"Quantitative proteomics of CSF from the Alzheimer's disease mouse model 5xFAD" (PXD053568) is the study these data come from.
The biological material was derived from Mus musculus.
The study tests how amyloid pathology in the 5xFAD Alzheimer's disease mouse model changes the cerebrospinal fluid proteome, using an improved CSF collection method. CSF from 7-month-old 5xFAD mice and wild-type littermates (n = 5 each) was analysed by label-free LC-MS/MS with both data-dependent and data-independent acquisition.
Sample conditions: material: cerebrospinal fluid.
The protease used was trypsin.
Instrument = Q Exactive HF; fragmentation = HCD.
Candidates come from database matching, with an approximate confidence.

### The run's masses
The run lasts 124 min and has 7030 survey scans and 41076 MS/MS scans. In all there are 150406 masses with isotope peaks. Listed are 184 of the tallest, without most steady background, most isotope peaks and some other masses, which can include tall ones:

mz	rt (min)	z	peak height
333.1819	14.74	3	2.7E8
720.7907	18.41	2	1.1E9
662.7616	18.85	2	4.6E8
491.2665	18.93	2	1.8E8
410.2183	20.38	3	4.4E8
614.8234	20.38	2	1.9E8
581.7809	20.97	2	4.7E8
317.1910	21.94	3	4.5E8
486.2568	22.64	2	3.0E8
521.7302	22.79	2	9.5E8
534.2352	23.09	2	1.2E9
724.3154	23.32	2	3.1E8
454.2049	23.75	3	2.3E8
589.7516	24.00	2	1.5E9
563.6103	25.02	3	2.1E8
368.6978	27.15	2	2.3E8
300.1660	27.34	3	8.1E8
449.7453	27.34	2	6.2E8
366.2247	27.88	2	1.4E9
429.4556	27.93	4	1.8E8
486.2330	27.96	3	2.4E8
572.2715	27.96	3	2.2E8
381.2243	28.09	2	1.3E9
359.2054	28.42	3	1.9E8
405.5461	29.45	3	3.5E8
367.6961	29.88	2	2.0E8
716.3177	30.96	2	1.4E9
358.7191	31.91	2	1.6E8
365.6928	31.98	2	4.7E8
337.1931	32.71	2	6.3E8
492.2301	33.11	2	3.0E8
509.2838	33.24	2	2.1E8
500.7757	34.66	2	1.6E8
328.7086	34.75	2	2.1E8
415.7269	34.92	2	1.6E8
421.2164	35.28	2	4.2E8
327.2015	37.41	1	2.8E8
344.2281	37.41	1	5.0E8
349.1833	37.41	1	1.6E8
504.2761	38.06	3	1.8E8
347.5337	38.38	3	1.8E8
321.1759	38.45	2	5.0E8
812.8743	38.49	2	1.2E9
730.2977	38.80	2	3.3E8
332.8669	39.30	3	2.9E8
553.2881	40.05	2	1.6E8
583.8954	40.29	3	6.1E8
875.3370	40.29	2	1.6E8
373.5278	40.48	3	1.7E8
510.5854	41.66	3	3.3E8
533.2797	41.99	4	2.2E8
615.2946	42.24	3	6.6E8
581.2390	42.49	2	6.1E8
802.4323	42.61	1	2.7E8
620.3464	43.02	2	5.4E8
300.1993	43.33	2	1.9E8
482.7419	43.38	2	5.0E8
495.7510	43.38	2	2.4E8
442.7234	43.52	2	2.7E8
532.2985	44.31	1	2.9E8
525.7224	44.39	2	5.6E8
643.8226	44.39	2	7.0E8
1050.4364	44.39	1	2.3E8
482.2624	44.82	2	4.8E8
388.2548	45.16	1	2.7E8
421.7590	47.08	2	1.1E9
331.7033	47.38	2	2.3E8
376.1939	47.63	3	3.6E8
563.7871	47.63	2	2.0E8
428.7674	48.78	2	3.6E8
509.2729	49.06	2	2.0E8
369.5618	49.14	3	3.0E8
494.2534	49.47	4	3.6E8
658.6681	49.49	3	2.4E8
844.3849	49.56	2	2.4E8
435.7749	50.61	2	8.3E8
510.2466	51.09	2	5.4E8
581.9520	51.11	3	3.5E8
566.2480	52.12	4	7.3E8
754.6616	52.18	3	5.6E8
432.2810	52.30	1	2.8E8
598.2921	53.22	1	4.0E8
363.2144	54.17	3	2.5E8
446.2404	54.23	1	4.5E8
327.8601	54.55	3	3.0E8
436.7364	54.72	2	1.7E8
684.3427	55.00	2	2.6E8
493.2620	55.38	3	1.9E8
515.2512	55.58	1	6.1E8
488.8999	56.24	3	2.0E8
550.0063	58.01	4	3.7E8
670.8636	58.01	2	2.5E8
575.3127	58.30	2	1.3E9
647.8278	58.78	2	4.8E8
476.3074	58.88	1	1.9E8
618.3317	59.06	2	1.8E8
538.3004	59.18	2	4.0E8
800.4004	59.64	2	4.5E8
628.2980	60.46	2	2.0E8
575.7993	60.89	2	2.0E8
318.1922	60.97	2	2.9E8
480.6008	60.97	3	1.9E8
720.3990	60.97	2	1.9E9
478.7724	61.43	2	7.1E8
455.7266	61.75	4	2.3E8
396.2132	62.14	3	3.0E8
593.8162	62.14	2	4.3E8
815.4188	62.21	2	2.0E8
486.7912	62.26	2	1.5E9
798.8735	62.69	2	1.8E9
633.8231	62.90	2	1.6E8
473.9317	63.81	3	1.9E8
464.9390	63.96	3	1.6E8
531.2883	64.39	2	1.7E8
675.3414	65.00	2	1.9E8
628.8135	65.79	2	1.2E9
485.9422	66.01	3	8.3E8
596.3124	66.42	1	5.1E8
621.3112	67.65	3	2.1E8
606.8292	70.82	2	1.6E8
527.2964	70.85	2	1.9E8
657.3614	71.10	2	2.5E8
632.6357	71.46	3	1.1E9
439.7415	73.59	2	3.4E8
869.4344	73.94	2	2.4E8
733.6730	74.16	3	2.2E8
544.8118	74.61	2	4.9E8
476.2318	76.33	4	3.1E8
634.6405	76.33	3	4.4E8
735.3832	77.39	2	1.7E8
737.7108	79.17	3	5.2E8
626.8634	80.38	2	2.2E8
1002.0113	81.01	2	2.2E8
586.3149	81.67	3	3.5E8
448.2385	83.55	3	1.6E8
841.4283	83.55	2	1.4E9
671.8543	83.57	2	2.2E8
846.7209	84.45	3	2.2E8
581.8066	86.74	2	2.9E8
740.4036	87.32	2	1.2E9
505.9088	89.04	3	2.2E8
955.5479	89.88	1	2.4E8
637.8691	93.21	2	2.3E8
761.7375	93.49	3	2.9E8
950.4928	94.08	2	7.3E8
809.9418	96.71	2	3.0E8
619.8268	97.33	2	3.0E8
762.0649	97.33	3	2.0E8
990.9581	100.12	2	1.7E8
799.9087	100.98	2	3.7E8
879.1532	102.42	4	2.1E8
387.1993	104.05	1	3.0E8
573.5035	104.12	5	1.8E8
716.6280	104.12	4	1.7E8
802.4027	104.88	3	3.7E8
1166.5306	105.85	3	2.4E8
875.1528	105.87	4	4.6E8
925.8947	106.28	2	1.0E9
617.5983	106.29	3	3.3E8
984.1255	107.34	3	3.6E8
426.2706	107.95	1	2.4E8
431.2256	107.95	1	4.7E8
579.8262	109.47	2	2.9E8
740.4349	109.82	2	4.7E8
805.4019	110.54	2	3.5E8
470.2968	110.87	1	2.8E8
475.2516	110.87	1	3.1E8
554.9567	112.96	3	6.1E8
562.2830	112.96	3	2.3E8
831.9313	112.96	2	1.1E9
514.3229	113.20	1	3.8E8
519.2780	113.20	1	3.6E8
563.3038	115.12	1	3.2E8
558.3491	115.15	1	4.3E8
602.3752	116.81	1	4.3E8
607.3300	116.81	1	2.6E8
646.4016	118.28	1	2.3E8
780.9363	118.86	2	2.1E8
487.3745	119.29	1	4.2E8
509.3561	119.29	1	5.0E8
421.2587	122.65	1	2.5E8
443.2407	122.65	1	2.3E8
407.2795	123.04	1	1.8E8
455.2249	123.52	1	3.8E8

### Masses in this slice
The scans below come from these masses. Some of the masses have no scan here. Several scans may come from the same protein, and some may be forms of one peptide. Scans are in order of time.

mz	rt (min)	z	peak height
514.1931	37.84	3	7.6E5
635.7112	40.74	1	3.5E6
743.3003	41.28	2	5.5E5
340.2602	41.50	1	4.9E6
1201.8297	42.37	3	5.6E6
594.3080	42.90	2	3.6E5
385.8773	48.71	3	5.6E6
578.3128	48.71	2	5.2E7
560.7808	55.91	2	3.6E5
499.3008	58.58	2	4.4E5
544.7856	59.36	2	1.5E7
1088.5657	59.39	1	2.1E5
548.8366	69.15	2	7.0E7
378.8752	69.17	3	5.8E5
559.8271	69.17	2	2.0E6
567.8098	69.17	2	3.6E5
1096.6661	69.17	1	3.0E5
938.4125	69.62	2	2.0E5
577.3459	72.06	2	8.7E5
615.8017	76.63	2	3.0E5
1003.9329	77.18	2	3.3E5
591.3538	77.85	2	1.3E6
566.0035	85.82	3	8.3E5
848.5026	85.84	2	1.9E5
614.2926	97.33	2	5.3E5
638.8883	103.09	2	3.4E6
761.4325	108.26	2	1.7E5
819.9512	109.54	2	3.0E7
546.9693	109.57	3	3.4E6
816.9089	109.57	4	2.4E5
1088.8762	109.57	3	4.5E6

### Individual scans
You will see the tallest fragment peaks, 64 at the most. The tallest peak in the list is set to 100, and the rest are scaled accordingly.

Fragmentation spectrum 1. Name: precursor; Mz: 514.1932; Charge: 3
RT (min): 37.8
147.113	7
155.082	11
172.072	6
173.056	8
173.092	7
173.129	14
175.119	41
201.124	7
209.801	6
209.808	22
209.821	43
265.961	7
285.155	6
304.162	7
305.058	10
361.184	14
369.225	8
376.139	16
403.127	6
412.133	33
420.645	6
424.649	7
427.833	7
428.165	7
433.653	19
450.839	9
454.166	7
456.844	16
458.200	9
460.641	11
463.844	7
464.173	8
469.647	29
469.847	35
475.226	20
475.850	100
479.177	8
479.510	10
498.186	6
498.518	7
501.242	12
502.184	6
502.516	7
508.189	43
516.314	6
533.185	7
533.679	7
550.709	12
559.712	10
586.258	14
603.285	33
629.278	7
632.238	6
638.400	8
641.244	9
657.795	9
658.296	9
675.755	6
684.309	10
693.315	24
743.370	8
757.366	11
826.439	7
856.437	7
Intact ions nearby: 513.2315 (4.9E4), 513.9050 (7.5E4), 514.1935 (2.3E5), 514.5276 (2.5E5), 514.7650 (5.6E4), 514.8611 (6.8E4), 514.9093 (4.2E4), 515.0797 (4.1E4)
Ion assignments: 175.12 y1+; 304.16 y2+; 361.18 y3+; 475.23 y4+; 603.29 y5+; 559.71 y10++; 641.24 y11++; 427.83 y11+++; 456.84 y12+++; 475.85 y13+++; 173.06 b2+; 458.20 y4-NH3+; 586.26 y5-NH3+; 550.71 y10-H2O++; 632.24 y11-H2O++; 675.76 y12-H2O++; 508.19 precursor-H2O+++; 428.17 y11+++ isotope
Interpretation: DGSYSAFGDQNGER with a calcium ion in place of two protons (+37.947 Da) (unlocalised)
Certainty: 90%
Other possibilities: n/a
Protein: Murinoglobulin-1 (Mug1, P28665) (or a close relative)

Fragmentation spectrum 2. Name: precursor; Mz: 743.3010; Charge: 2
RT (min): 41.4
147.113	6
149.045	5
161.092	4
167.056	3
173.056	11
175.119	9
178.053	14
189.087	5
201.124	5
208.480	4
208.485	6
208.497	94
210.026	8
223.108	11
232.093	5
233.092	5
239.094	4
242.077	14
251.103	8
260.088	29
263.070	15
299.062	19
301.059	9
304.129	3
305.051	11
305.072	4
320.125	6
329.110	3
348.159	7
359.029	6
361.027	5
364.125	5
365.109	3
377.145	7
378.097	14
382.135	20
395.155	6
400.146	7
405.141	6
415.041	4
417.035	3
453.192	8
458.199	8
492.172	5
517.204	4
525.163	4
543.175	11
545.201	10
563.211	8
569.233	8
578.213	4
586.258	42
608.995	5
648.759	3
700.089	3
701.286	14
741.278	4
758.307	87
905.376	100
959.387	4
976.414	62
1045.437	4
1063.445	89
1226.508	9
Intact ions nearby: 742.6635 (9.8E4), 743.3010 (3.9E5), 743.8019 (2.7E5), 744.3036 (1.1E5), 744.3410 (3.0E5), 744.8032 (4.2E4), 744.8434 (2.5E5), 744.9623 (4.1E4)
Ion assignments: 175.12 y1+; 458.20 y4+; 586.26 y5+; 701.29 y6+; 758.31 y7+; 905.38 y8+; 453.19 y8++; 976.41 y9+; 1063.45 y10+; 1226.51 y11+; 173.06 b2+; 260.09 b3+; 569.23 y5-NH3+; 741.28 y7-NH3+; 959.39 y9-NH3+; 1045.44 y10-H2O+; 648.76 y12-NH3++; 242.08 b3-H2O+; 405.14 b4-H2O+; 492.17 b5-H2O+; 563.21 b6-H2O+; 232.09 a3+; 223.11 internal-SY-CO; 233.09 internal-SY-H2O; 251.10 internal-SY; 320.13 internal-FGD; 395.16 internal-GSYS
Interpretation: DGSYSAFGDQN(-nh3)GER
Certainty: 35%
Other possibilities: n/a
Protein: Murinoglobulin-1 (Mug1, P28665) (or a close relative), if the peptide is right

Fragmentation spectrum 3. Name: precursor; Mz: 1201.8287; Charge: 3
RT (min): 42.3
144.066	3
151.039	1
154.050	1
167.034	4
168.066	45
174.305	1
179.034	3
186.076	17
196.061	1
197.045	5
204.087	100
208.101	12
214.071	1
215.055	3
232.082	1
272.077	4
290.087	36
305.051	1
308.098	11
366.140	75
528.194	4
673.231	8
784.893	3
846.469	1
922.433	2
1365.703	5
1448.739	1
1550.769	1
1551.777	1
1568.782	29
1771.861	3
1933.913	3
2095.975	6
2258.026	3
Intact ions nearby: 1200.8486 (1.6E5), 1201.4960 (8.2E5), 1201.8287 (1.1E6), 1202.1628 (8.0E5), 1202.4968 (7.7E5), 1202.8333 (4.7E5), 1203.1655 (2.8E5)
Ion assignments: no ion series assigned
Interpretation: unidentified

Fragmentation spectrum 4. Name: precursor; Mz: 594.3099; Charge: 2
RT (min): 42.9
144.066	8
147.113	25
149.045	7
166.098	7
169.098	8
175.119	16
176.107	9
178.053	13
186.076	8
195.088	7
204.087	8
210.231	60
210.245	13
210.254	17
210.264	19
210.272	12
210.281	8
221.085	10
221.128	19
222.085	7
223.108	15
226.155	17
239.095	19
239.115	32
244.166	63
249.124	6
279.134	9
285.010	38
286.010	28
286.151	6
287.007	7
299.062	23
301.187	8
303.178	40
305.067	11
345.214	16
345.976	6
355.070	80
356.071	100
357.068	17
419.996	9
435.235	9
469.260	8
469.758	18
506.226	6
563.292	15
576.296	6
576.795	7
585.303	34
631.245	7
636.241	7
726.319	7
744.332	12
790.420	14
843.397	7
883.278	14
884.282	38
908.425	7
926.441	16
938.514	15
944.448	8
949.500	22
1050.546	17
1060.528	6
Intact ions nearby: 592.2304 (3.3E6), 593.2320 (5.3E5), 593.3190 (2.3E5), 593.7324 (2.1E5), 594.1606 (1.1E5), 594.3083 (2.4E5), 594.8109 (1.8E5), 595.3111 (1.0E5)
Ion assignments: 147.11 y1+; 244.17 y2+; 345.21 y3+; 949.50 y8+; 1050.55 y9+; 239.12 b2+; 631.25 b5+; 744.33 b6+; 843.40 b7+; 944.45 b8+; 226.16 y2-H2O+; 726.32 b6-H2O+; 926.44 b8-H2O+; 585.30 precursor-H2O++; 506.23 internal-SSW(diox)L
Interpretation: HTSSW(diox)LVTPK
Certainty: 85%
Other possibilities: n/a
Protein: Murinoglobulin-1 (Mug1, P28665) (or a close relative)

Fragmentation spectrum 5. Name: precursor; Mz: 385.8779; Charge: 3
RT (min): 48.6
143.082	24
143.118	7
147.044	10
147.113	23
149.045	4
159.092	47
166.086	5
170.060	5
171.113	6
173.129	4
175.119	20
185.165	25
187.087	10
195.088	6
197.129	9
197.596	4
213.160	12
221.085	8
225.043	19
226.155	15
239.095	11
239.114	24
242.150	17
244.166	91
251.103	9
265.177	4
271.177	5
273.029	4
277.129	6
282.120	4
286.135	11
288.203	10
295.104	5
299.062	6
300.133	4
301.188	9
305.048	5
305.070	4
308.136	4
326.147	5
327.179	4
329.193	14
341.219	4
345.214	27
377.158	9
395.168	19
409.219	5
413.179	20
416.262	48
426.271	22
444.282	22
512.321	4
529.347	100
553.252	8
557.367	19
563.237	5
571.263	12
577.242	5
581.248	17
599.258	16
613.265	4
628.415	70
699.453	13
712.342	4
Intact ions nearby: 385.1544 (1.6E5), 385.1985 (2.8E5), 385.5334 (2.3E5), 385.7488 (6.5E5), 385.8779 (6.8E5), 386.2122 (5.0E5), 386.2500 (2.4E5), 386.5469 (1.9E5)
Against scan 4, the neutral mass is about 31.99 Da lighter. Shared peaks include scan 4's b2+, y1+, y2+ and y3+. Shifted by that mass: that scan's b5+ to 599.26, b6+ to 712.34.
Ion assignments: 147.11 y1+; 244.17 y2+; 345.21 y3+; 444.28 y4+; 557.37 y5+; 239.11 b2+; 326.15 b3+; 413.18 b4+; 599.26 b5+; 300.13 b5++; 712.34 b6+; 226.16 y2-H2O+; 426.27 y4-H2O+; 308.14 b3-H2O+; 395.17 b4-H2O+; 581.25 b5-H2O+; 571.26 a5+; 159.09 imm(W)
Interpretation: HTSSWLVTPK
Certainty: 99%
Other possibilities: n/a
Protein: Murinoglobulin-1 (Mug1, P28665) (or a close relative)

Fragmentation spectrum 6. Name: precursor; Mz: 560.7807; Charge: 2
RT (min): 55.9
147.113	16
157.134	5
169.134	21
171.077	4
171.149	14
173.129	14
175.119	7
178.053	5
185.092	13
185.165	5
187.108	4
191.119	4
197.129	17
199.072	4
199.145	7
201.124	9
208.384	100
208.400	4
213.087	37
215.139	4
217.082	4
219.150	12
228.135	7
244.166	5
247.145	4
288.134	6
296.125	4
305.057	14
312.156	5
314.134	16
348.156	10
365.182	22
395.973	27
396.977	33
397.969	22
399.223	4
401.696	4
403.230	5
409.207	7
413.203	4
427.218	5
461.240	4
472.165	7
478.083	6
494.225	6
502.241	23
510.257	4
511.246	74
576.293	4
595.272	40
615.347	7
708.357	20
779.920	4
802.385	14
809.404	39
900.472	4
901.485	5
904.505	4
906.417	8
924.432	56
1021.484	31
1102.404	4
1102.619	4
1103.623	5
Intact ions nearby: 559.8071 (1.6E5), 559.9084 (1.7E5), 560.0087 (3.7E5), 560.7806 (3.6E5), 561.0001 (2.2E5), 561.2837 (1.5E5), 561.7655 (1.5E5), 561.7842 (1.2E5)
Ion assignments: 147.11 y1+; 365.18 y2+; 494.23 y3+; 595.27 y4+; 708.36 y5+; 809.40 y6+; 924.43 y7+; 1021.48 y8+; 511.25 y8++; 197.13 b2+; 312.16 b3+; 413.20 b4+; 348.16 y2-NH3+; 906.42 y7-H2O+; 502.24 y8-H2O++; 169.13 a2+; 185.09 internal-PD-CO; 199.07 internal-DT-H2O; 213.09 internal-PD; 215.14 internal-TI; 217.08 internal-DT; 296.13 internal-PDT-H2O; 314.13 internal-PDT; 427.22 internal-PDTI
Interpretation: VPDTITEW(diox)K
Certainty: 90%
Other possibilities: n/a
Protein: Murinoglobulin-1 (Mug1, P28665) (or a close relative)

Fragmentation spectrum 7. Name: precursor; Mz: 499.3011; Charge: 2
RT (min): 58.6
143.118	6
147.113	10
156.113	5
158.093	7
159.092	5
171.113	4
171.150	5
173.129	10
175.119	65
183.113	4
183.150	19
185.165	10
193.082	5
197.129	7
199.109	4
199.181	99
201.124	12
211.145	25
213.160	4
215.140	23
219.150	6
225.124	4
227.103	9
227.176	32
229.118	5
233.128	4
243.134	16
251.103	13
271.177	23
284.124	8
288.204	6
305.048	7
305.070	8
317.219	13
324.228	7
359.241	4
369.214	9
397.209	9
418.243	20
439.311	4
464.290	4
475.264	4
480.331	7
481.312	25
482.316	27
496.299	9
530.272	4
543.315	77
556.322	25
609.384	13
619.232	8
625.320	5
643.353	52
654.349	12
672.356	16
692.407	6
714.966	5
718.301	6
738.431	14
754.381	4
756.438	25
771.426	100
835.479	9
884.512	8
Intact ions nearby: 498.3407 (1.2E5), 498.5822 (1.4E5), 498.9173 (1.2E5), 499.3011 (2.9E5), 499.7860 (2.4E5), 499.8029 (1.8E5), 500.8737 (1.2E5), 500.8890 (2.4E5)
Ion assignments: 147.11 y1+; 317.22 y3+; 543.32 y5+; 672.36 y6+; 771.43 y7+; 884.51 y8+; 227.18 b2+; 654.35 y6-H2O+; 199.18 a2+; 284.12 internal-PEG; 397.21 internal-PEGI
Interpretation: LIVEPEGIK
Certainty: 99%
Other possibilities: n/a
Protein: Murinoglobulin-1 (Mug1, P28665) (or a close relative)

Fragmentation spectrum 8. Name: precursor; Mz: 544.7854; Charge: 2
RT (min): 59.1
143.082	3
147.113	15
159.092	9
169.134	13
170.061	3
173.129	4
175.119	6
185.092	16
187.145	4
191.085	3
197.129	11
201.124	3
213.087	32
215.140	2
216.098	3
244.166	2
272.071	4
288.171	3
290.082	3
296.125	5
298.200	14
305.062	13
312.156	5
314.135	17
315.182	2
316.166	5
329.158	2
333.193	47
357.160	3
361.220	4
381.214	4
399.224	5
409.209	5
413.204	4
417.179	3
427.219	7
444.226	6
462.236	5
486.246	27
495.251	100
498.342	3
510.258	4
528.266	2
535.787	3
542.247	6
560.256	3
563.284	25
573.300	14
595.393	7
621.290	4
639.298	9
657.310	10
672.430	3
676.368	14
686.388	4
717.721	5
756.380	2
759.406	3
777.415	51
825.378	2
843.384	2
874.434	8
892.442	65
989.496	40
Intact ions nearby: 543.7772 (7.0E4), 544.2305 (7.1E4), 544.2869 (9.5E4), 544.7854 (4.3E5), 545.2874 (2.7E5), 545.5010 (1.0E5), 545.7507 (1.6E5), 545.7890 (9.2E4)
Compared with scan 6, this peptide measures about 31.99 Da lighter. Shared peaks include that scan's b2+, b3+, b4+ and y1+. Moved by the same mass: that scan's y2+ to 333.19, y3+ to 462.24, y4+ to 563.28, y5+ to 676.37, y6+ to 777.42.
Ion assignments: 147.11 y1+; 333.19 y2+; 462.24 y3+; 563.28 y4+; 676.37 y5+; 777.42 y6+; 892.44 y7+; 989.50 y8+; 495.25 y8++; 197.13 b2+; 312.16 b3+; 413.20 b4+; 756.38 b7+; 315.18 y2-H2O+; 316.17 y2-NH3+; 444.23 y3-H2O+; 759.41 y6-H2O+; 874.43 y7-H2O+; 486.25 y8-H2O++; 169.13 a2+; 185.09 internal-PD-CO; 187.15 internal-TI-CO; 213.09 internal-PD; 215.14 internal-TI; 296.13 internal-PDT-H2O; 314.14 internal-PDT; 417.18 internal-TEW; 427.22 internal-PDTI; 528.27 internal-PDTIT; 657.31 internal-PDTITE; 159.09 imm(W)
Interpretation: VPDTITEWK
Certainty: 99%
Other possibilities: n/a
Protein: Murinoglobulin-1 (Mug1, P28665) (or a close relative)

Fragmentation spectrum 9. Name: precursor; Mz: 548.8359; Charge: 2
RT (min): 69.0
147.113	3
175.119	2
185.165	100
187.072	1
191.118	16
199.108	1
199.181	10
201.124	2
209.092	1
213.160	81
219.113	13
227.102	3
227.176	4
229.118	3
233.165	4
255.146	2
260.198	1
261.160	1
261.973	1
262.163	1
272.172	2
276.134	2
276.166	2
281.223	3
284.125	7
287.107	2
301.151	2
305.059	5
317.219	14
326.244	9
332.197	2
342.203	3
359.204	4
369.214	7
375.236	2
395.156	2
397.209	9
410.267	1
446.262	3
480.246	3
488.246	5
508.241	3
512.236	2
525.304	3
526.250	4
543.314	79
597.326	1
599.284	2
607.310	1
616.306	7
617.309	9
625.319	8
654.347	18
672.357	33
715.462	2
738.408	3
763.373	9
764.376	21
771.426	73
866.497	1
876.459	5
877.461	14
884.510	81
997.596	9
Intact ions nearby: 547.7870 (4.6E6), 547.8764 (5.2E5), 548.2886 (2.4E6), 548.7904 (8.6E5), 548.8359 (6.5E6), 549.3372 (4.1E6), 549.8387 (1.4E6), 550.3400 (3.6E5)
Compared with scan 7, this peptide measures about 99.07 Da heavier. Recurring here: that scan's y1+, y3+, y5+, y6+, y7+ and y8+. Moved by the same mass: scan 7's b2+ to 326.24 (b3+ here).
Ion assignments: 147.11 y1+; 260.20 y2+; 317.22 y3+; 446.26 y4+; 543.31 y5+; 672.36 y6+; 771.43 y7+; 884.51 y8+; 997.60 y9+; 213.16 b2+; 326.24 b3+; 525.30 y5-H2O+; 654.35 y6-H2O+; 866.50 y8-H2O+; 185.17 a2+; 187.07 internal-EG; 199.11 internal-EP-CO; 199.18 internal-LI-CO; 201.12 internal-VE-CO; 209.09 internal-EP-H2O; 227.10 internal-EP; 227.18 internal-LI; 229.12 internal-VE; 284.13 internal-PEG; 342.20 internal-IVE; 397.21 internal-PEGI
Interpretation: VLIVEPEGIK
Certainty: 99%
Other possibilities: n/a
Protein: Murinoglobulin-1 (Mug1, P28665) (or a close relative)
Another precursor seems to contribute: AFLFQESPR/2 at m/z 547.79, with 175.12 y1+; 219.11 b2+; 272.17 y2+; 332.20 b3+; 359.20 y3+; 488.25 y4+; 616.31 y5+; 763.37 y6+; 876.46 y7+

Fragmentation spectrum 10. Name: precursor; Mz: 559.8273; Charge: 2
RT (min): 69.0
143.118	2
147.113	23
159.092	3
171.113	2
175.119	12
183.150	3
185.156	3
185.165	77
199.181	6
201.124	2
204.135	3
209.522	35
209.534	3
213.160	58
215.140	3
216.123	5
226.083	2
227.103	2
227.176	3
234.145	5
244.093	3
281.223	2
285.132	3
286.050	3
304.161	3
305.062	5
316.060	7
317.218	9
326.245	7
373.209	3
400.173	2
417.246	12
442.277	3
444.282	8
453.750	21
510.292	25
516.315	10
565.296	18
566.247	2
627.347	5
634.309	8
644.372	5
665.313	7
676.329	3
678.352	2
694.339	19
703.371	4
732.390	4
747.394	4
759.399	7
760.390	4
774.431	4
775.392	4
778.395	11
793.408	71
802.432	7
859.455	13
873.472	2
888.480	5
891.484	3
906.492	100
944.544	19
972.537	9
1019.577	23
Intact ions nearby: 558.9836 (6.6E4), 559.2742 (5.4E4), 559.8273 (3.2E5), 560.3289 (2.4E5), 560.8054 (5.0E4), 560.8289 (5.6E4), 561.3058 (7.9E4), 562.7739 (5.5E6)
Relative to scan 9, this peptide measures about 21.98 Da heavier. Recurring here: scan 9's b2+, b3+, y1+ and y3+. Moved by the same mass: that scan's y5+ to 565.30, y6+ to 694.34, y7+ to 793.41, y8+ to 906.49, y9+ to 1019.58.
Ion assignments: 147.11 y1+; 317.22 y3+; 565.30 y5+; 694.34 y6+; 793.41 y7+; 906.49 y8+; 453.75 y8++; 1019.58 y9+; 510.29 y9++; 213.16 b2+; 326.25 b3+; 802.43 b7+; 859.46 b8+; 972.54 b9+; 676.33 y6-H2O+; 775.39 y7-H2O+; 888.48 y8-H2O+; 185.17 a2+; 944.54 a9+; 143.12 internal-GI-CO; 171.11 internal-GI; 199.18 internal-LI-CO; 227.10 internal-EP; 227.18 internal-LI
Interpretation: VLIVEPEGIK and a sodium ion in place of a proton (+21.982 Da), position not fixed by the fragments
Certainty: 90%
Other possibilities: n/a
Protein: Murinoglobulin-1 (Mug1, P28665) (or a close relative)

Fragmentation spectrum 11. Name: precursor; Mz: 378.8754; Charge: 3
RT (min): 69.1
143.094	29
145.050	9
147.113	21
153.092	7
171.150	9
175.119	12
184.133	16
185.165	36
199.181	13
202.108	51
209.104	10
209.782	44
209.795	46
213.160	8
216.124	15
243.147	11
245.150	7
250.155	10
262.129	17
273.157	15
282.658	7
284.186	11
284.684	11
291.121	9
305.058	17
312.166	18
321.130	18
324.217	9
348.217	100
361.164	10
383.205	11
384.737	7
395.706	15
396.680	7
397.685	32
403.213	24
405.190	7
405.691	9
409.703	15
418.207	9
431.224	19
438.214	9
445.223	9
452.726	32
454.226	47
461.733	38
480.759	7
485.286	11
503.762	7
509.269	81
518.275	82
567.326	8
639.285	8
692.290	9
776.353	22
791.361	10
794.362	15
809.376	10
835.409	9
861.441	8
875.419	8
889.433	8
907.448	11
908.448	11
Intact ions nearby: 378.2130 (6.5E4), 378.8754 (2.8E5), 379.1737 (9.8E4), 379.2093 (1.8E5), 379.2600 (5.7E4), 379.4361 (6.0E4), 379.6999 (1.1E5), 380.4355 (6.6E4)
Against scan 9, this peptide measures about 37.95 Da heavier. Recurring here: scan 9's b2+ and y1+. Moved by the same mass: that scan's y7+ to 809.38.
Ion assignments: 147.11 y1+; 809.38 y7+; 405.19 y7++; 461.73 y8++; 518.28 y9++; 213.16 b2+; 875.42 b8+; 692.29 y6-H2O+; 791.36 y7-H2O+; 396.68 y7-NH3++; 452.73 y8-H2O++; 509.27 y9-H2O++; 185.17 a2+
Interpretation: VLIVEPEGIK with a calcium ion in place of two protons (+37.947 Da); the site is not settled
Certainty: 90%
Other possibilities: n/a
Protein: Murinoglobulin-1 (Mug1, P28665) (or a close relative)

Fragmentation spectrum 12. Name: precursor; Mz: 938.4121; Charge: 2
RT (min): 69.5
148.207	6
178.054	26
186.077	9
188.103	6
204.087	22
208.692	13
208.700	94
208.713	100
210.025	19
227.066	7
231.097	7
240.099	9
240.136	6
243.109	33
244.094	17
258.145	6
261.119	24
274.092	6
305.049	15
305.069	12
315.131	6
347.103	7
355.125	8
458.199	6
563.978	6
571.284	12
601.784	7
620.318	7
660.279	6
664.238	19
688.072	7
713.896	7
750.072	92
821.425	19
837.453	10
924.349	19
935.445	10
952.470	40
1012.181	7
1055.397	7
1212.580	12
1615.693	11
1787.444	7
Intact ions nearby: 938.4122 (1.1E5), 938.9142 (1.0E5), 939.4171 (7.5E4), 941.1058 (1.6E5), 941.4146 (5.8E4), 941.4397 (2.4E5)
Ion assignments: 261.12 y2+; 664.24 y6+; 924.35 y8+; 1055.40 y9+; 458.20 b4+; 571.28 b5+; 821.43 b7+; 952.47 b8+; 1212.58 b10+; 1615.69 b14+; 243.11 y2-H2O+; 244.09 y2-NH3+; 935.45 b8-NH3+; 188.10 a2+; 315.13 internal-GEQ; 347.10 internal-C(cam)GE
Interpretation: NTQNLLHMPYGC(cam)GEQN
Certainty: 90%
Other possibilities: n/a
Protein: Murinoglobulin-1 (Mug1, P28665) (or a close relative)

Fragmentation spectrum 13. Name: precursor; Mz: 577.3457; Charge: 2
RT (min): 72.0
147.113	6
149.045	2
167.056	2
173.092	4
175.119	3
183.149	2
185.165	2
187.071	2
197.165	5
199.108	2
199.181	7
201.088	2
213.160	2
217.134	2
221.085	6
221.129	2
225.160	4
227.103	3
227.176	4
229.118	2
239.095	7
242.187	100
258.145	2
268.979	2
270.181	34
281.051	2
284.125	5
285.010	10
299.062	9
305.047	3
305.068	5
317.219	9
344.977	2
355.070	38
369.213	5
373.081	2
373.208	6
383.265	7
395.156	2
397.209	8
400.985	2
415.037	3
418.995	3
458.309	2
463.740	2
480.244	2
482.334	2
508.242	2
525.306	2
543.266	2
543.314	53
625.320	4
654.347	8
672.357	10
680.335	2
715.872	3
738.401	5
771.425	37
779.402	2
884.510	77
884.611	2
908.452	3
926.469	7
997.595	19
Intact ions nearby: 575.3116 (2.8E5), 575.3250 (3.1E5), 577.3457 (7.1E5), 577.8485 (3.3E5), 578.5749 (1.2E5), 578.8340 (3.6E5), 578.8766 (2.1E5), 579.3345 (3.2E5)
Relative to scan 9, the neutral mass is about 57.02 Da heavier. Shared peaks include that scan's y1+, y3+, y5+, y6+, y7+, y8+ and y9+. Moved by the same mass: that scan's b2+ to 270.18, b3+ to 383.27.
Ion assignments: 147.11 y1+; 317.22 y3+; 543.31 y5+; 672.36 y6+; 771.43 y7+; 884.51 y8+; 997.60 y9+; 270.18 b2+; 383.27 b3+; 482.33 b4+; 525.31 y5-H2O+; 654.35 y6-H2O+; 242.19 a2+; 185.17 internal-IV-CO; 187.07 internal-EG; 199.11 internal-EP-CO; 199.18 internal-LI-CO; 213.16 internal-IV; 227.10 internal-EP; 227.18 internal-LI; 229.12 internal-VE; 284.13 internal-PEG; 397.21 internal-PEGI
Interpretation: (cam)-VLIVEPEGIK
Certainty: 85%
Other possibilities: n/a
Protein: Murinoglobulin-1 (Mug1, P28665) (or a close relative)

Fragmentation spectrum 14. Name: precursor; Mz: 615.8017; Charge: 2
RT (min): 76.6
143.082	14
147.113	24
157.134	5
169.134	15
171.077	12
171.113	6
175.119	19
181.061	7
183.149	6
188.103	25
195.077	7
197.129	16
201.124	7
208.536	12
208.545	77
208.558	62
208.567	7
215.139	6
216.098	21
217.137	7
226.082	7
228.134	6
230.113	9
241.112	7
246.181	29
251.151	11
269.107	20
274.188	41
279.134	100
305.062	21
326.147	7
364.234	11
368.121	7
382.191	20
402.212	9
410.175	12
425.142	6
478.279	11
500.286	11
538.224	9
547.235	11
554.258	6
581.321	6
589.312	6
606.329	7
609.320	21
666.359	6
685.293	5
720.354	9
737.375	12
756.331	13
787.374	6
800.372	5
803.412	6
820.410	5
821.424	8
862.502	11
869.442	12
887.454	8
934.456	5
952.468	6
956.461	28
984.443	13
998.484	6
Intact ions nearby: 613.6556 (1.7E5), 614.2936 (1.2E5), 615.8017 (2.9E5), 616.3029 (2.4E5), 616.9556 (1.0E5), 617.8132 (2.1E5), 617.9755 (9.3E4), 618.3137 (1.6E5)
Against scan 12, the neutral mass is about 645.22 Da lighter. Shared peaks include scan 12's b7+ and b8+. Shifted by that mass: that scan's y8+ to 279.13 (y2+ here), y9+ to 410.18 (y3+ here).
Ion assignments: 279.13 y2+; 410.18 y3+; 547.24 y4+; 887.45 y7+; 216.10 b2+; 821.42 b7+; 952.47 b8+; 998.48 y8-NH3+; 326.15 b3-H2O+; 554.26 b5-NH3+; 666.36 b6-H2O+; 803.41 b7-H2O+; 402.21 b7-H2O++; 934.46 b8-H2O+; 188.10 a2+; 364.23 internal-LLH; 382.19 internal-LHM; 478.28 internal-NLLH
Interpretation: NTQNLLHMPY
Certainty: 99%
Other possibilities: n/a
Protein: Murinoglobulin-1 (Mug1, P28665) (or a close relative)

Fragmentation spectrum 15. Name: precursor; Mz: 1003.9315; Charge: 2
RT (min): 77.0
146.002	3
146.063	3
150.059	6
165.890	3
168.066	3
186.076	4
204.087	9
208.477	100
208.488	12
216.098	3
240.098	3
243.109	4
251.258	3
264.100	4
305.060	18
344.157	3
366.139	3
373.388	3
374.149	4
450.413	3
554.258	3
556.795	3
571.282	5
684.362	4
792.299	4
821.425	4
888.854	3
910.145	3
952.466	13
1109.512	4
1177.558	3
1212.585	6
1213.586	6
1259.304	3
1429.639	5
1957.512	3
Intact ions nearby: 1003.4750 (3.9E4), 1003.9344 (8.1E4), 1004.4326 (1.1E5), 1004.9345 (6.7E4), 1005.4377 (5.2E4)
Relative to scan 12, the neutral mass is about 131.04 Da heavier. The peaks in common include that scan's b5+, b7+, b8+ and b10+.
Ion assignments: 150.06 y1+; 264.10 y2+; 216.10 b2+; 344.16 b3+; 571.28 b5+; 684.36 b6+; 821.43 b7+; 952.47 b8+; 1212.59 b10+; 1429.64 b12+; 374.15 y3-H2O+; 554.26 b5-NH3+; 1213.59 b10+ isotope
Interpretation: NTQNLLHMPYGC(cam)GEQNM
Certainty: 99%
Other possibilities: n/a
Protein: Murinoglobulin-1 (Mug1, P28665) (or a close relative)

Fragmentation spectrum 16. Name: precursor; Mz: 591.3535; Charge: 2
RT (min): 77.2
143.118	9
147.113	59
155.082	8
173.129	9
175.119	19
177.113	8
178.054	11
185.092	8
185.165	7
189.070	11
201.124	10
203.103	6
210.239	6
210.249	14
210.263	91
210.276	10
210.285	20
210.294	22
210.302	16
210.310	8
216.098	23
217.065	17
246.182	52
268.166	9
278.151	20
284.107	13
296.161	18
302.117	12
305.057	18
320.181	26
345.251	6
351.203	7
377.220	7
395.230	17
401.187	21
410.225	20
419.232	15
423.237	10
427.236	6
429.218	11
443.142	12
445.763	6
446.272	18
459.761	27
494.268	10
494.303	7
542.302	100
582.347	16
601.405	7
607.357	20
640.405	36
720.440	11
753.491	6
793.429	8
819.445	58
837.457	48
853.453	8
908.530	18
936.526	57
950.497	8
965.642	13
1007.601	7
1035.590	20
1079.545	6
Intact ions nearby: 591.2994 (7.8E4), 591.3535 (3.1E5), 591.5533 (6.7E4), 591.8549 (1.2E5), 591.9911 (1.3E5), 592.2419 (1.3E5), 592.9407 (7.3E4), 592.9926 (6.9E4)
Ion assignments: 147.11 y1+; 246.18 y2+; 345.25 y3+; 640.41 y6+; 753.49 y7+; 965.64 y9+; 217.07 b2+; 429.22 b4+; 542.30 b5+; 837.46 b8+; 936.53 b9+; 1035.59 b10+; 819.45 b8-H2O+; 189.07 a2+; 908.53 a9+; 1007.60 a10+; 582.35 precursor-H2O++; 173.13 internal-TV-CO; 201.12 internal-TV; 278.15 internal-PPT-H2O; 296.16 internal-PPT; 395.23 internal-PPTV; 494.30 internal-PPTVV
Interpretation: M(ox)S(-h2o)LVLPPTVVK
Certainty: 90%
Other possibilities: n/a
Protein: Murinoglobulin-1 (Mug1, P28665) (or a close relative)

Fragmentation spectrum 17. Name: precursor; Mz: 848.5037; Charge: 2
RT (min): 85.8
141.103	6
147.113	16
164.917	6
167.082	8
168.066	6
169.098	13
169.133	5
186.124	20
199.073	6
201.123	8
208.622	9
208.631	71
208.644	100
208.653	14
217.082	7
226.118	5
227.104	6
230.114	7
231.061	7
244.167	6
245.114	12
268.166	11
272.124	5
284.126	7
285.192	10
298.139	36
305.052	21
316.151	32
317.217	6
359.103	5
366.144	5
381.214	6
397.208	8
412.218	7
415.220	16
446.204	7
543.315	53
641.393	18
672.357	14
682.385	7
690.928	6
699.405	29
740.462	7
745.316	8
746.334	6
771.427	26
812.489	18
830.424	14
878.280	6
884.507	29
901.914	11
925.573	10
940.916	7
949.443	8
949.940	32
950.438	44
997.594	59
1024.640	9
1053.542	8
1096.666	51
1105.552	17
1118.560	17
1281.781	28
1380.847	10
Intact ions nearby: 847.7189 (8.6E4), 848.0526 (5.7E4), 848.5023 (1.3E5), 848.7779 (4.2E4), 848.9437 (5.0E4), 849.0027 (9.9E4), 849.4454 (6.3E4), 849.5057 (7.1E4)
Compared with scan 13, this peptide measures about 542.32 Da heavier. Shared peaks include that scan's y1+, y3+, y5+, y6+, y7+, y8+ and y9+. Moved by the same mass: that scan's b2+ to 812.49 (b7+ here), b3+ to 925.57 (b8+ here), b4+ to 1024.64 (b9+ here).
Ion assignments: 147.11 y1+; 317.22 y3+; 543.32 y5+; 672.36 y6+; 771.43 y7+; 884.51 y8+; 997.59 y9+; 1096.67 y10+; 1281.78 y11+; 641.39 y11++; 1380.85 y12+; 690.93 y12++; 740.46 y13++; 217.08 b2+; 316.15 b3+; 415.22 b4+; 699.41 b6+; 812.49 b7+; 925.57 b8+; 1024.64 b9+; 199.07 b2-H2O+; 298.14 b3-H2O+; 397.21 b4-H2O+; 682.39 b6-NH3+; 201.12 internal-TV; 227.10 internal-EP; 284.13 internal-PEG; 285.19 internal-VK(cam)
Interpretation: DTVVK(cam)VLIVEPEGIK
Certainty: 90%
Other possibilities: n/a
Protein: Murinoglobulin-1 (Mug1, P28665) (or a close relative)

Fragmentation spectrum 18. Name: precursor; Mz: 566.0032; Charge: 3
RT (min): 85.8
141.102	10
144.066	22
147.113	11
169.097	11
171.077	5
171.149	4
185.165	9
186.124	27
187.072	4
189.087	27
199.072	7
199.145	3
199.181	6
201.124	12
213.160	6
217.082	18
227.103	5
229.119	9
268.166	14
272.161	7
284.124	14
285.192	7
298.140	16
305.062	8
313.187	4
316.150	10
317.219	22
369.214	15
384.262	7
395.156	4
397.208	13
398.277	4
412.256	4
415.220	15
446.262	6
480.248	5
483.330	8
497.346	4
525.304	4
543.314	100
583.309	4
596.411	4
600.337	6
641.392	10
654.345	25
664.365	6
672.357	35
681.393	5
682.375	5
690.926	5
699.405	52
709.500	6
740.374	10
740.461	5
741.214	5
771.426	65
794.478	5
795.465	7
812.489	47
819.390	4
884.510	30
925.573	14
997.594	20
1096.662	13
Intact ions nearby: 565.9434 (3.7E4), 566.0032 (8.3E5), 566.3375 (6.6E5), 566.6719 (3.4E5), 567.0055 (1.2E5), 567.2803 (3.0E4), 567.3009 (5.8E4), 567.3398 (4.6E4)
Same neutral mass as scan 17, at another charge and at about the same time. The peaks in common include scan 17's y6+, y7+, y8+, y9+, y10+, y11++, y12++ and y13++.
Ion assignments: 147.11 y1+; 317.22 y3+; 446.26 y4+; 543.31 y5+; 272.16 y5++; 672.36 y6+; 771.43 y7+; 884.51 y8+; 997.59 y9+; 1096.66 y10+; 641.39 y11++; 690.93 y12++; 740.46 y13++; 217.08 b2+; 316.15 b3+; 415.22 b4+; 600.34 b5+; 699.41 b6+; 812.49 b7+; 925.57 b8+; 525.30 y5-H2O+; 654.35 y6-H2O+; 199.07 b2-H2O+; 298.14 b3-H2O+; 397.21 b4-H2O+; 583.31 b5-NH3+; 681.39 b6-H2O+; 682.38 b6-NH3+; 794.48 b7-H2O+; 795.47 b7-NH3+; 189.09 a2+; 171.15 internal-VV-CO; 185.17 internal-VL-CO; 187.07 internal-EG; 199.15 internal-VV; 201.12 internal-TV; 213.16 internal-VL; 227.10 internal-EP; 229.12 internal-VE; 284.12 internal-PEG; 285.19 internal-VK(cam); 384.26 internal-VVK(cam); 398.28 internal-K(cam)VL; 483.33 internal-VVK(cam)V; 497.35 internal-VK(cam)VL
Interpretation: DTVVK(cam)VLIVEPEGIK
Certainty: 90%
Other possibilities: n/a
Protein: Murinoglobulin-1 (Mug1, P28665) (or a close relative)

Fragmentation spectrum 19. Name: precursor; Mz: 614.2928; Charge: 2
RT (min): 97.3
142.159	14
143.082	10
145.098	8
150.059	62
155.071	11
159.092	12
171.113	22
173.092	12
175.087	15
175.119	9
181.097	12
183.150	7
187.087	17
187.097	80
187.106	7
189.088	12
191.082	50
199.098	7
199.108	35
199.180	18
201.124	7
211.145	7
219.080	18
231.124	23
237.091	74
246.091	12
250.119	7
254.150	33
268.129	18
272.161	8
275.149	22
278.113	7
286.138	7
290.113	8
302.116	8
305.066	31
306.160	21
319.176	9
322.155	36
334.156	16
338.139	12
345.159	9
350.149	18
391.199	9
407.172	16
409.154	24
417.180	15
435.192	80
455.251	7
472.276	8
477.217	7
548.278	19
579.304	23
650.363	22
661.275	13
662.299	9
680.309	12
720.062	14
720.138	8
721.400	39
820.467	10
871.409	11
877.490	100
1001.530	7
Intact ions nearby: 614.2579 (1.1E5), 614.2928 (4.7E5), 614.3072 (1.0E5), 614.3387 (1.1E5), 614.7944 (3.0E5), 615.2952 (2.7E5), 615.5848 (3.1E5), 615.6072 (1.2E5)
Ion assignments: 150.06 y1+; 237.09 y2+; 338.14 y3+; 435.19 y4+; 548.28 y5+; 173.09 b2+; 272.16 b3+; 680.31 b6+; 219.08 y2-H2O+; 417.18 y4-H2O+; 254.15 b3-H2O+; 662.30 b6-H2O+; 145.10 a2+; 268.13 internal-PTS-H2O; 286.14 internal-PTS; 345.16 internal-VMN; 391.20 internal-NYL; 409.15 internal-MNY
Interpretation: ATVMNYLPTSM
Certainty: 99%
Other possibilities: n/a
Protein: Murinoglobulin-1 (Mug1, P28665) (or a close relative)

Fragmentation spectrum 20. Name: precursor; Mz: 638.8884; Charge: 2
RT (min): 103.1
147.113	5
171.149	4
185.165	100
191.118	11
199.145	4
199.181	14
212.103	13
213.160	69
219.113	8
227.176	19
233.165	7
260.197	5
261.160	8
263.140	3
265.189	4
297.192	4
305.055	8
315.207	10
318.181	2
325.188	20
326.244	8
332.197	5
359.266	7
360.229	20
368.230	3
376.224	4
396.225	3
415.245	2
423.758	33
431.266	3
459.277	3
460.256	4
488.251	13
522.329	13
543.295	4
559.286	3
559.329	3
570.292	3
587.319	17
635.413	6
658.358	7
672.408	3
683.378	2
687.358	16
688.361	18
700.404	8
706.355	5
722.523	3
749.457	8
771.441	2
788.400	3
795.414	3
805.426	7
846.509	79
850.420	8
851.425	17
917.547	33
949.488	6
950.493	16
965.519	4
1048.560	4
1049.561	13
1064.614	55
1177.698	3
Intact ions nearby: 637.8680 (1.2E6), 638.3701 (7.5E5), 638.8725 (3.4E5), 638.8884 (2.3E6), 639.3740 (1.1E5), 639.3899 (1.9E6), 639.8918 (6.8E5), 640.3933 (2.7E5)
Ion assignments: 147.11 y1+; 260.20 y2+; 359.27 y3+; 522.33 y4+; 635.41 y5+; 749.46 y6+; 846.51 y7+; 423.76 y7++; 917.55 y8+; 459.28 y8++; 1064.61 y9+; 1177.70 y10+; 213.16 b2+; 360.23 b3+; 431.27 b4+; 415.25 y7-NH3++; 185.17 a2+; 191.12 internal-FA-CO; 212.10 internal-PN; 219.11 internal-FA; 233.17 internal-LF-CO; 261.16 internal-LF; 263.14 internal-YV; 325.19 internal-PNI; 332.20 internal-LFA; 376.22 internal-IYV; 396.23 internal-APNI; 488.25 internal-PNIY; 587.32 internal-PNIYV; 700.40 internal-PNIYVL
Interpretation: VLFAPNIYVLK
Certainty: 99%
Other possibilities: n/a
Protein: Murinoglobulin-1 (Mug1, P28665) (or a close relative)

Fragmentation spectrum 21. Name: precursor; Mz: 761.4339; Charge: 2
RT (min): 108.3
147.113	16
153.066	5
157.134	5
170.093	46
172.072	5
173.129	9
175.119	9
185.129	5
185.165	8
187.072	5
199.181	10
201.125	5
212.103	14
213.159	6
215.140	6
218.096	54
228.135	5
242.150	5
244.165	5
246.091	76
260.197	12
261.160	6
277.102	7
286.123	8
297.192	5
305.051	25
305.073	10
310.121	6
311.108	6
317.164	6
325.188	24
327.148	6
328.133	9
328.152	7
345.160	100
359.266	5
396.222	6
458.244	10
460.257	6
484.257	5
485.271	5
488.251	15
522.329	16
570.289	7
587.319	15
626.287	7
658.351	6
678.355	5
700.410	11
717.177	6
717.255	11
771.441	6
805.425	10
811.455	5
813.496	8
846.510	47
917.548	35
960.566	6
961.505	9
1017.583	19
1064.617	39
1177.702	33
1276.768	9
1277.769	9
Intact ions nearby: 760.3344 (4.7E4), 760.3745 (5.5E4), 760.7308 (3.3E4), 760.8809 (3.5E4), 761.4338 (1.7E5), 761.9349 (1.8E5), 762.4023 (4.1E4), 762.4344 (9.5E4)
Against scan 20, this peptide measures about 245.09 Da heavier. The peaks in common include that scan's y1+, y2+, y3+, y4+, y7+, y8+, y9+ and y10+. Shifted by that mass: that scan's b2+ to 458.24 (b4+ here).
Ion assignments: 147.11 y1+; 260.20 y2+; 359.27 y3+; 522.33 y4+; 846.51 y7+; 917.55 y8+; 1064.62 y9+; 1177.70 y10+; 1276.77 y11+; 246.09 b2+; 345.16 b3+; 458.24 b4+; 327.15 b3-H2O+; 328.13 b3-NH3+; 218.10 a2+; 317.16 a3+; 185.17 internal-VL-CO; 212.10 internal-PN; 213.16 internal-VL; 228.14 internal-NI; 261.16 internal-LF; 325.19 internal-PNI; 396.22 internal-APNI; 488.25 internal-PNIY; 587.32 internal-PNIYV; 1277.77 y11+ isotope
Interpretation: NMVLFAPNIYVLK
Certainty: 99%
Other possibilities: n/a
Protein: Murinoglobulin-1 (Mug1, P28665) (or a close relative)

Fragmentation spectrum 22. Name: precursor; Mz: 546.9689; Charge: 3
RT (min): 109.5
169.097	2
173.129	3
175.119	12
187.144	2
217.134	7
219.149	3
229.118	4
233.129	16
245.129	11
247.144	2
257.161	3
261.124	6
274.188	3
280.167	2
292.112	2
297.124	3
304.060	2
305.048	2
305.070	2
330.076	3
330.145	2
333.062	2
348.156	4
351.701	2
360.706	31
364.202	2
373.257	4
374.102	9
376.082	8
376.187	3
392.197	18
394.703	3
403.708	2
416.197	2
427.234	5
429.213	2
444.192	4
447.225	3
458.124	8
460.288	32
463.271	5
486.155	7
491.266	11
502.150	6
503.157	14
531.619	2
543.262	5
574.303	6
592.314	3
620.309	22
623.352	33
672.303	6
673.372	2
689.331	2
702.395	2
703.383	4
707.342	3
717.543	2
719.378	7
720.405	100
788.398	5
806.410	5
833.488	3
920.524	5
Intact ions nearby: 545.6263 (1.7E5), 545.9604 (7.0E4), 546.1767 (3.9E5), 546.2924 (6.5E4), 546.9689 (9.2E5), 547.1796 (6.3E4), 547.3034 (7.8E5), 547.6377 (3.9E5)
Ion assignments: 175.12 y1+; 274.19 y2+; 373.26 y3+; 460.29 y4+; 623.35 y5+; 720.41 y6+; 360.71 y6++; 833.49 y7+; 920.52 y8+; 245.13 b2+; 392.20 b3+; 491.27 b4+; 620.31 b5+; 719.38 b6+; 806.41 b7+; 257.16 y2-NH3+; 702.40 y6-H2O+; 703.38 y6-NH3+; 351.70 y6-H2O++; 788.40 b7-H2O+; 217.13 a2+; 364.20 a3+; 463.27 a4+; 592.31 a5+; 219.15 internal-FV-CO; 229.12 internal-VE; 233.13 internal-PY-CO; 247.14 internal-FV; 261.12 internal-PY; 330.15 internal-PYS-H2O; 348.16 internal-PYS; 376.19 internal-FVE; 447.23 internal-PYSV
Interpretation: PFFVEVSLPYSVVR
Certainty: 99%
Other possibilities: n/a
Protein: Murinoglobulin-1 (Mug1, P28665) (or a close relative)

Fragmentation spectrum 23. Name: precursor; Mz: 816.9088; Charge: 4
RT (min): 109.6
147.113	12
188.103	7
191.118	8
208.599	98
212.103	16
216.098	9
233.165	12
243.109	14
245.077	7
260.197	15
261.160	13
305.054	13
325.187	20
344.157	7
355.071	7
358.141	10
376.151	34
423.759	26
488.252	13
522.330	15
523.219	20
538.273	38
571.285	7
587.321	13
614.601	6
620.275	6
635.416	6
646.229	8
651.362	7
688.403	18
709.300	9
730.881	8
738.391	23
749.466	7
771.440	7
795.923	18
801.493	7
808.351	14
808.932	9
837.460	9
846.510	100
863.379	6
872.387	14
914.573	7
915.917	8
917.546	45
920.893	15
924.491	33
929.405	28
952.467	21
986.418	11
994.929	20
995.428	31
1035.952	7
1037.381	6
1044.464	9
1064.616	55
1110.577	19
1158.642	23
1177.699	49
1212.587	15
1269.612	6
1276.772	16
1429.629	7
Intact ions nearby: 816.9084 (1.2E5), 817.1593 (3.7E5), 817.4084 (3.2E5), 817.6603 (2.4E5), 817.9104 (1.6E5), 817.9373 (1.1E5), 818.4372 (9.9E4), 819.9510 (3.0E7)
Compared with scan 15, this peptide measures about 1257.76 Da heavier. Shared peaks include scan 15's b2+, b3+, b5+, b8+, b10+ and b12+.
Ion assignments: 147.11 y1+; 260.20 y2+; 522.33 y4+; 635.42 y5+; 749.47 y6+; 846.51 y7+; 423.76 y7++; 917.55 y8+; 1064.62 y9+; 1177.70 y10+; 1276.77 y11+; 216.10 b2+; 344.16 b3+; 571.29 b5+; 952.47 b8+; 1212.59 b10+; 1269.61 b11+; 1429.63 b12+; 808.35 b14++; 872.39 b15++; 929.41 b16++; 994.93 b17++; 1044.46 b18++; 863.38 b15-H2O++; 920.89 b16-NH3++; 986.42 b17-NH3++; 1035.95 b18-NH3++; 188.10 a2+; 212.10 internal-PN; 233.17 internal-LF-CO; 243.11 internal-QN; 261.16 internal-LF; 325.19 internal-PNI; 488.25 internal-PNIY; 587.32 internal-PNIYV; 995.43 b17++ isotope
Interpretation: NTQNLLHMPYGC(cam)GEQNMVLFAPNIYVLK
Certainty: 99%
Other possibilities: n/a
Protein: Murinoglobulin-1 (Mug1, P28665) (or a close relative)

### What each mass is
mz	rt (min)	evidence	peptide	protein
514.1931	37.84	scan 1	DGSYSAFGDQNGER + a calcium ion in place of two protons (+37.947 Da) (site open)	Mug1 (or a close relative)
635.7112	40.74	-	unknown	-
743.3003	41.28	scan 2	DGSYSAFGDQN(-nh3)GER (only a guess)	Mug1 (or a close relative), if the peptide is right
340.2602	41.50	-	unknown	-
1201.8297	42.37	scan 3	unknown	-
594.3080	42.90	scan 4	HTSSW(diox)LVTPK	Mug1 (or a close relative)
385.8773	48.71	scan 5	HTSSWLVTPK	Mug1 (or a close relative)
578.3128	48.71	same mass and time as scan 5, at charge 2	HTSSWLVTPK	Mug1 (or a close relative)
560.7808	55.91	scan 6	VPDTITEW(diox)K	Mug1 (or a close relative)
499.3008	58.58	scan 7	LIVEPEGIK	Mug1 (or a close relative)
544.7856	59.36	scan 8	VPDTITEWK	Mug1 (or a close relative)
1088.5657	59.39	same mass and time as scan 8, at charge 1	VPDTITEWK	Mug1 (or a close relative)
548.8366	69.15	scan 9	VLIVEPEGIK	Mug1 (or a close relative)
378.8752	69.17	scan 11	VLIVEPEGIK + a calcium ion in place of two protons (+37.947 Da) (site open)	Mug1 (or a close relative)
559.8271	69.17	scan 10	VLIVEPEGIK with a sodium ion in place of a proton (+21.982 Da) (unlocalised)	Mug1 (or a close relative)
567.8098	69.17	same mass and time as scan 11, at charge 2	VLIVEPEGIK and a calcium ion in place of two protons (+37.947 Da), position not fixed by the fragments	Mug1 (or a close relative)
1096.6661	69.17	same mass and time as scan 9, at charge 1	VLIVEPEGIK	Mug1 (or a close relative)
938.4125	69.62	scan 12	NTQNLLHMPYGC(cam)GEQN	Mug1 (or a close relative)
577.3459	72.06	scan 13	(cam)-VLIVEPEGIK	Mug1 (or a close relative)
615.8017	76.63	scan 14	NTQNLLHMPY	Mug1 (or a close relative)
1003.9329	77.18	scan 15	NTQNLLHMPYGC(cam)GEQNM	Mug1 (or a close relative)
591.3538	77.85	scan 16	M(ox)S(-h2o)LVLPPTVVK	Mug1 (or a close relative)
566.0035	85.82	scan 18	DTVVK(cam)VLIVEPEGIK	Mug1 (or a close relative)
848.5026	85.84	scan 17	DTVVK(cam)VLIVEPEGIK	Mug1 (or a close relative)
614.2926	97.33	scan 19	ATVMNYLPTSM	Mug1 (or a close relative)
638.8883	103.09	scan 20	VLFAPNIYVLK	Mug1 (or a close relative)
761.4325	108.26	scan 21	NMVLFAPNIYVLK	Mug1 (or a close relative)
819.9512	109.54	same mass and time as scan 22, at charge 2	PFFVEVSLPYSVVR	Mug1 (or a close relative)
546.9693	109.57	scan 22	PFFVEVSLPYSVVR	Mug1 (or a close relative)
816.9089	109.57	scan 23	NTQNLLHMPYGC(cam)GEQNMVLFAPNIYVLK	Mug1 (or a close relative)
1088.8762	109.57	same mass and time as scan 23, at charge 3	NTQNLLHMPYGC(cam)GEQNMVLFAPNIYVLK	Mug1 (or a close relative)

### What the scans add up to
- Scans 1, 4, 5, 6, 7, 8, 9, 10, 11, 12, 13, 14, 15, 16, 17, 18, 19, 20, 21, 22 and 23: 15 peptides of Murinoglobulin-1 (Mug1, P28665). These scans cover residues 760-768, 793-806, 814-824, 856-865, 899-913, 933-943, 963-990 and 1024-1037 of its 1476 residues. Each could also come from a close relative. Scan 2 may belong here too.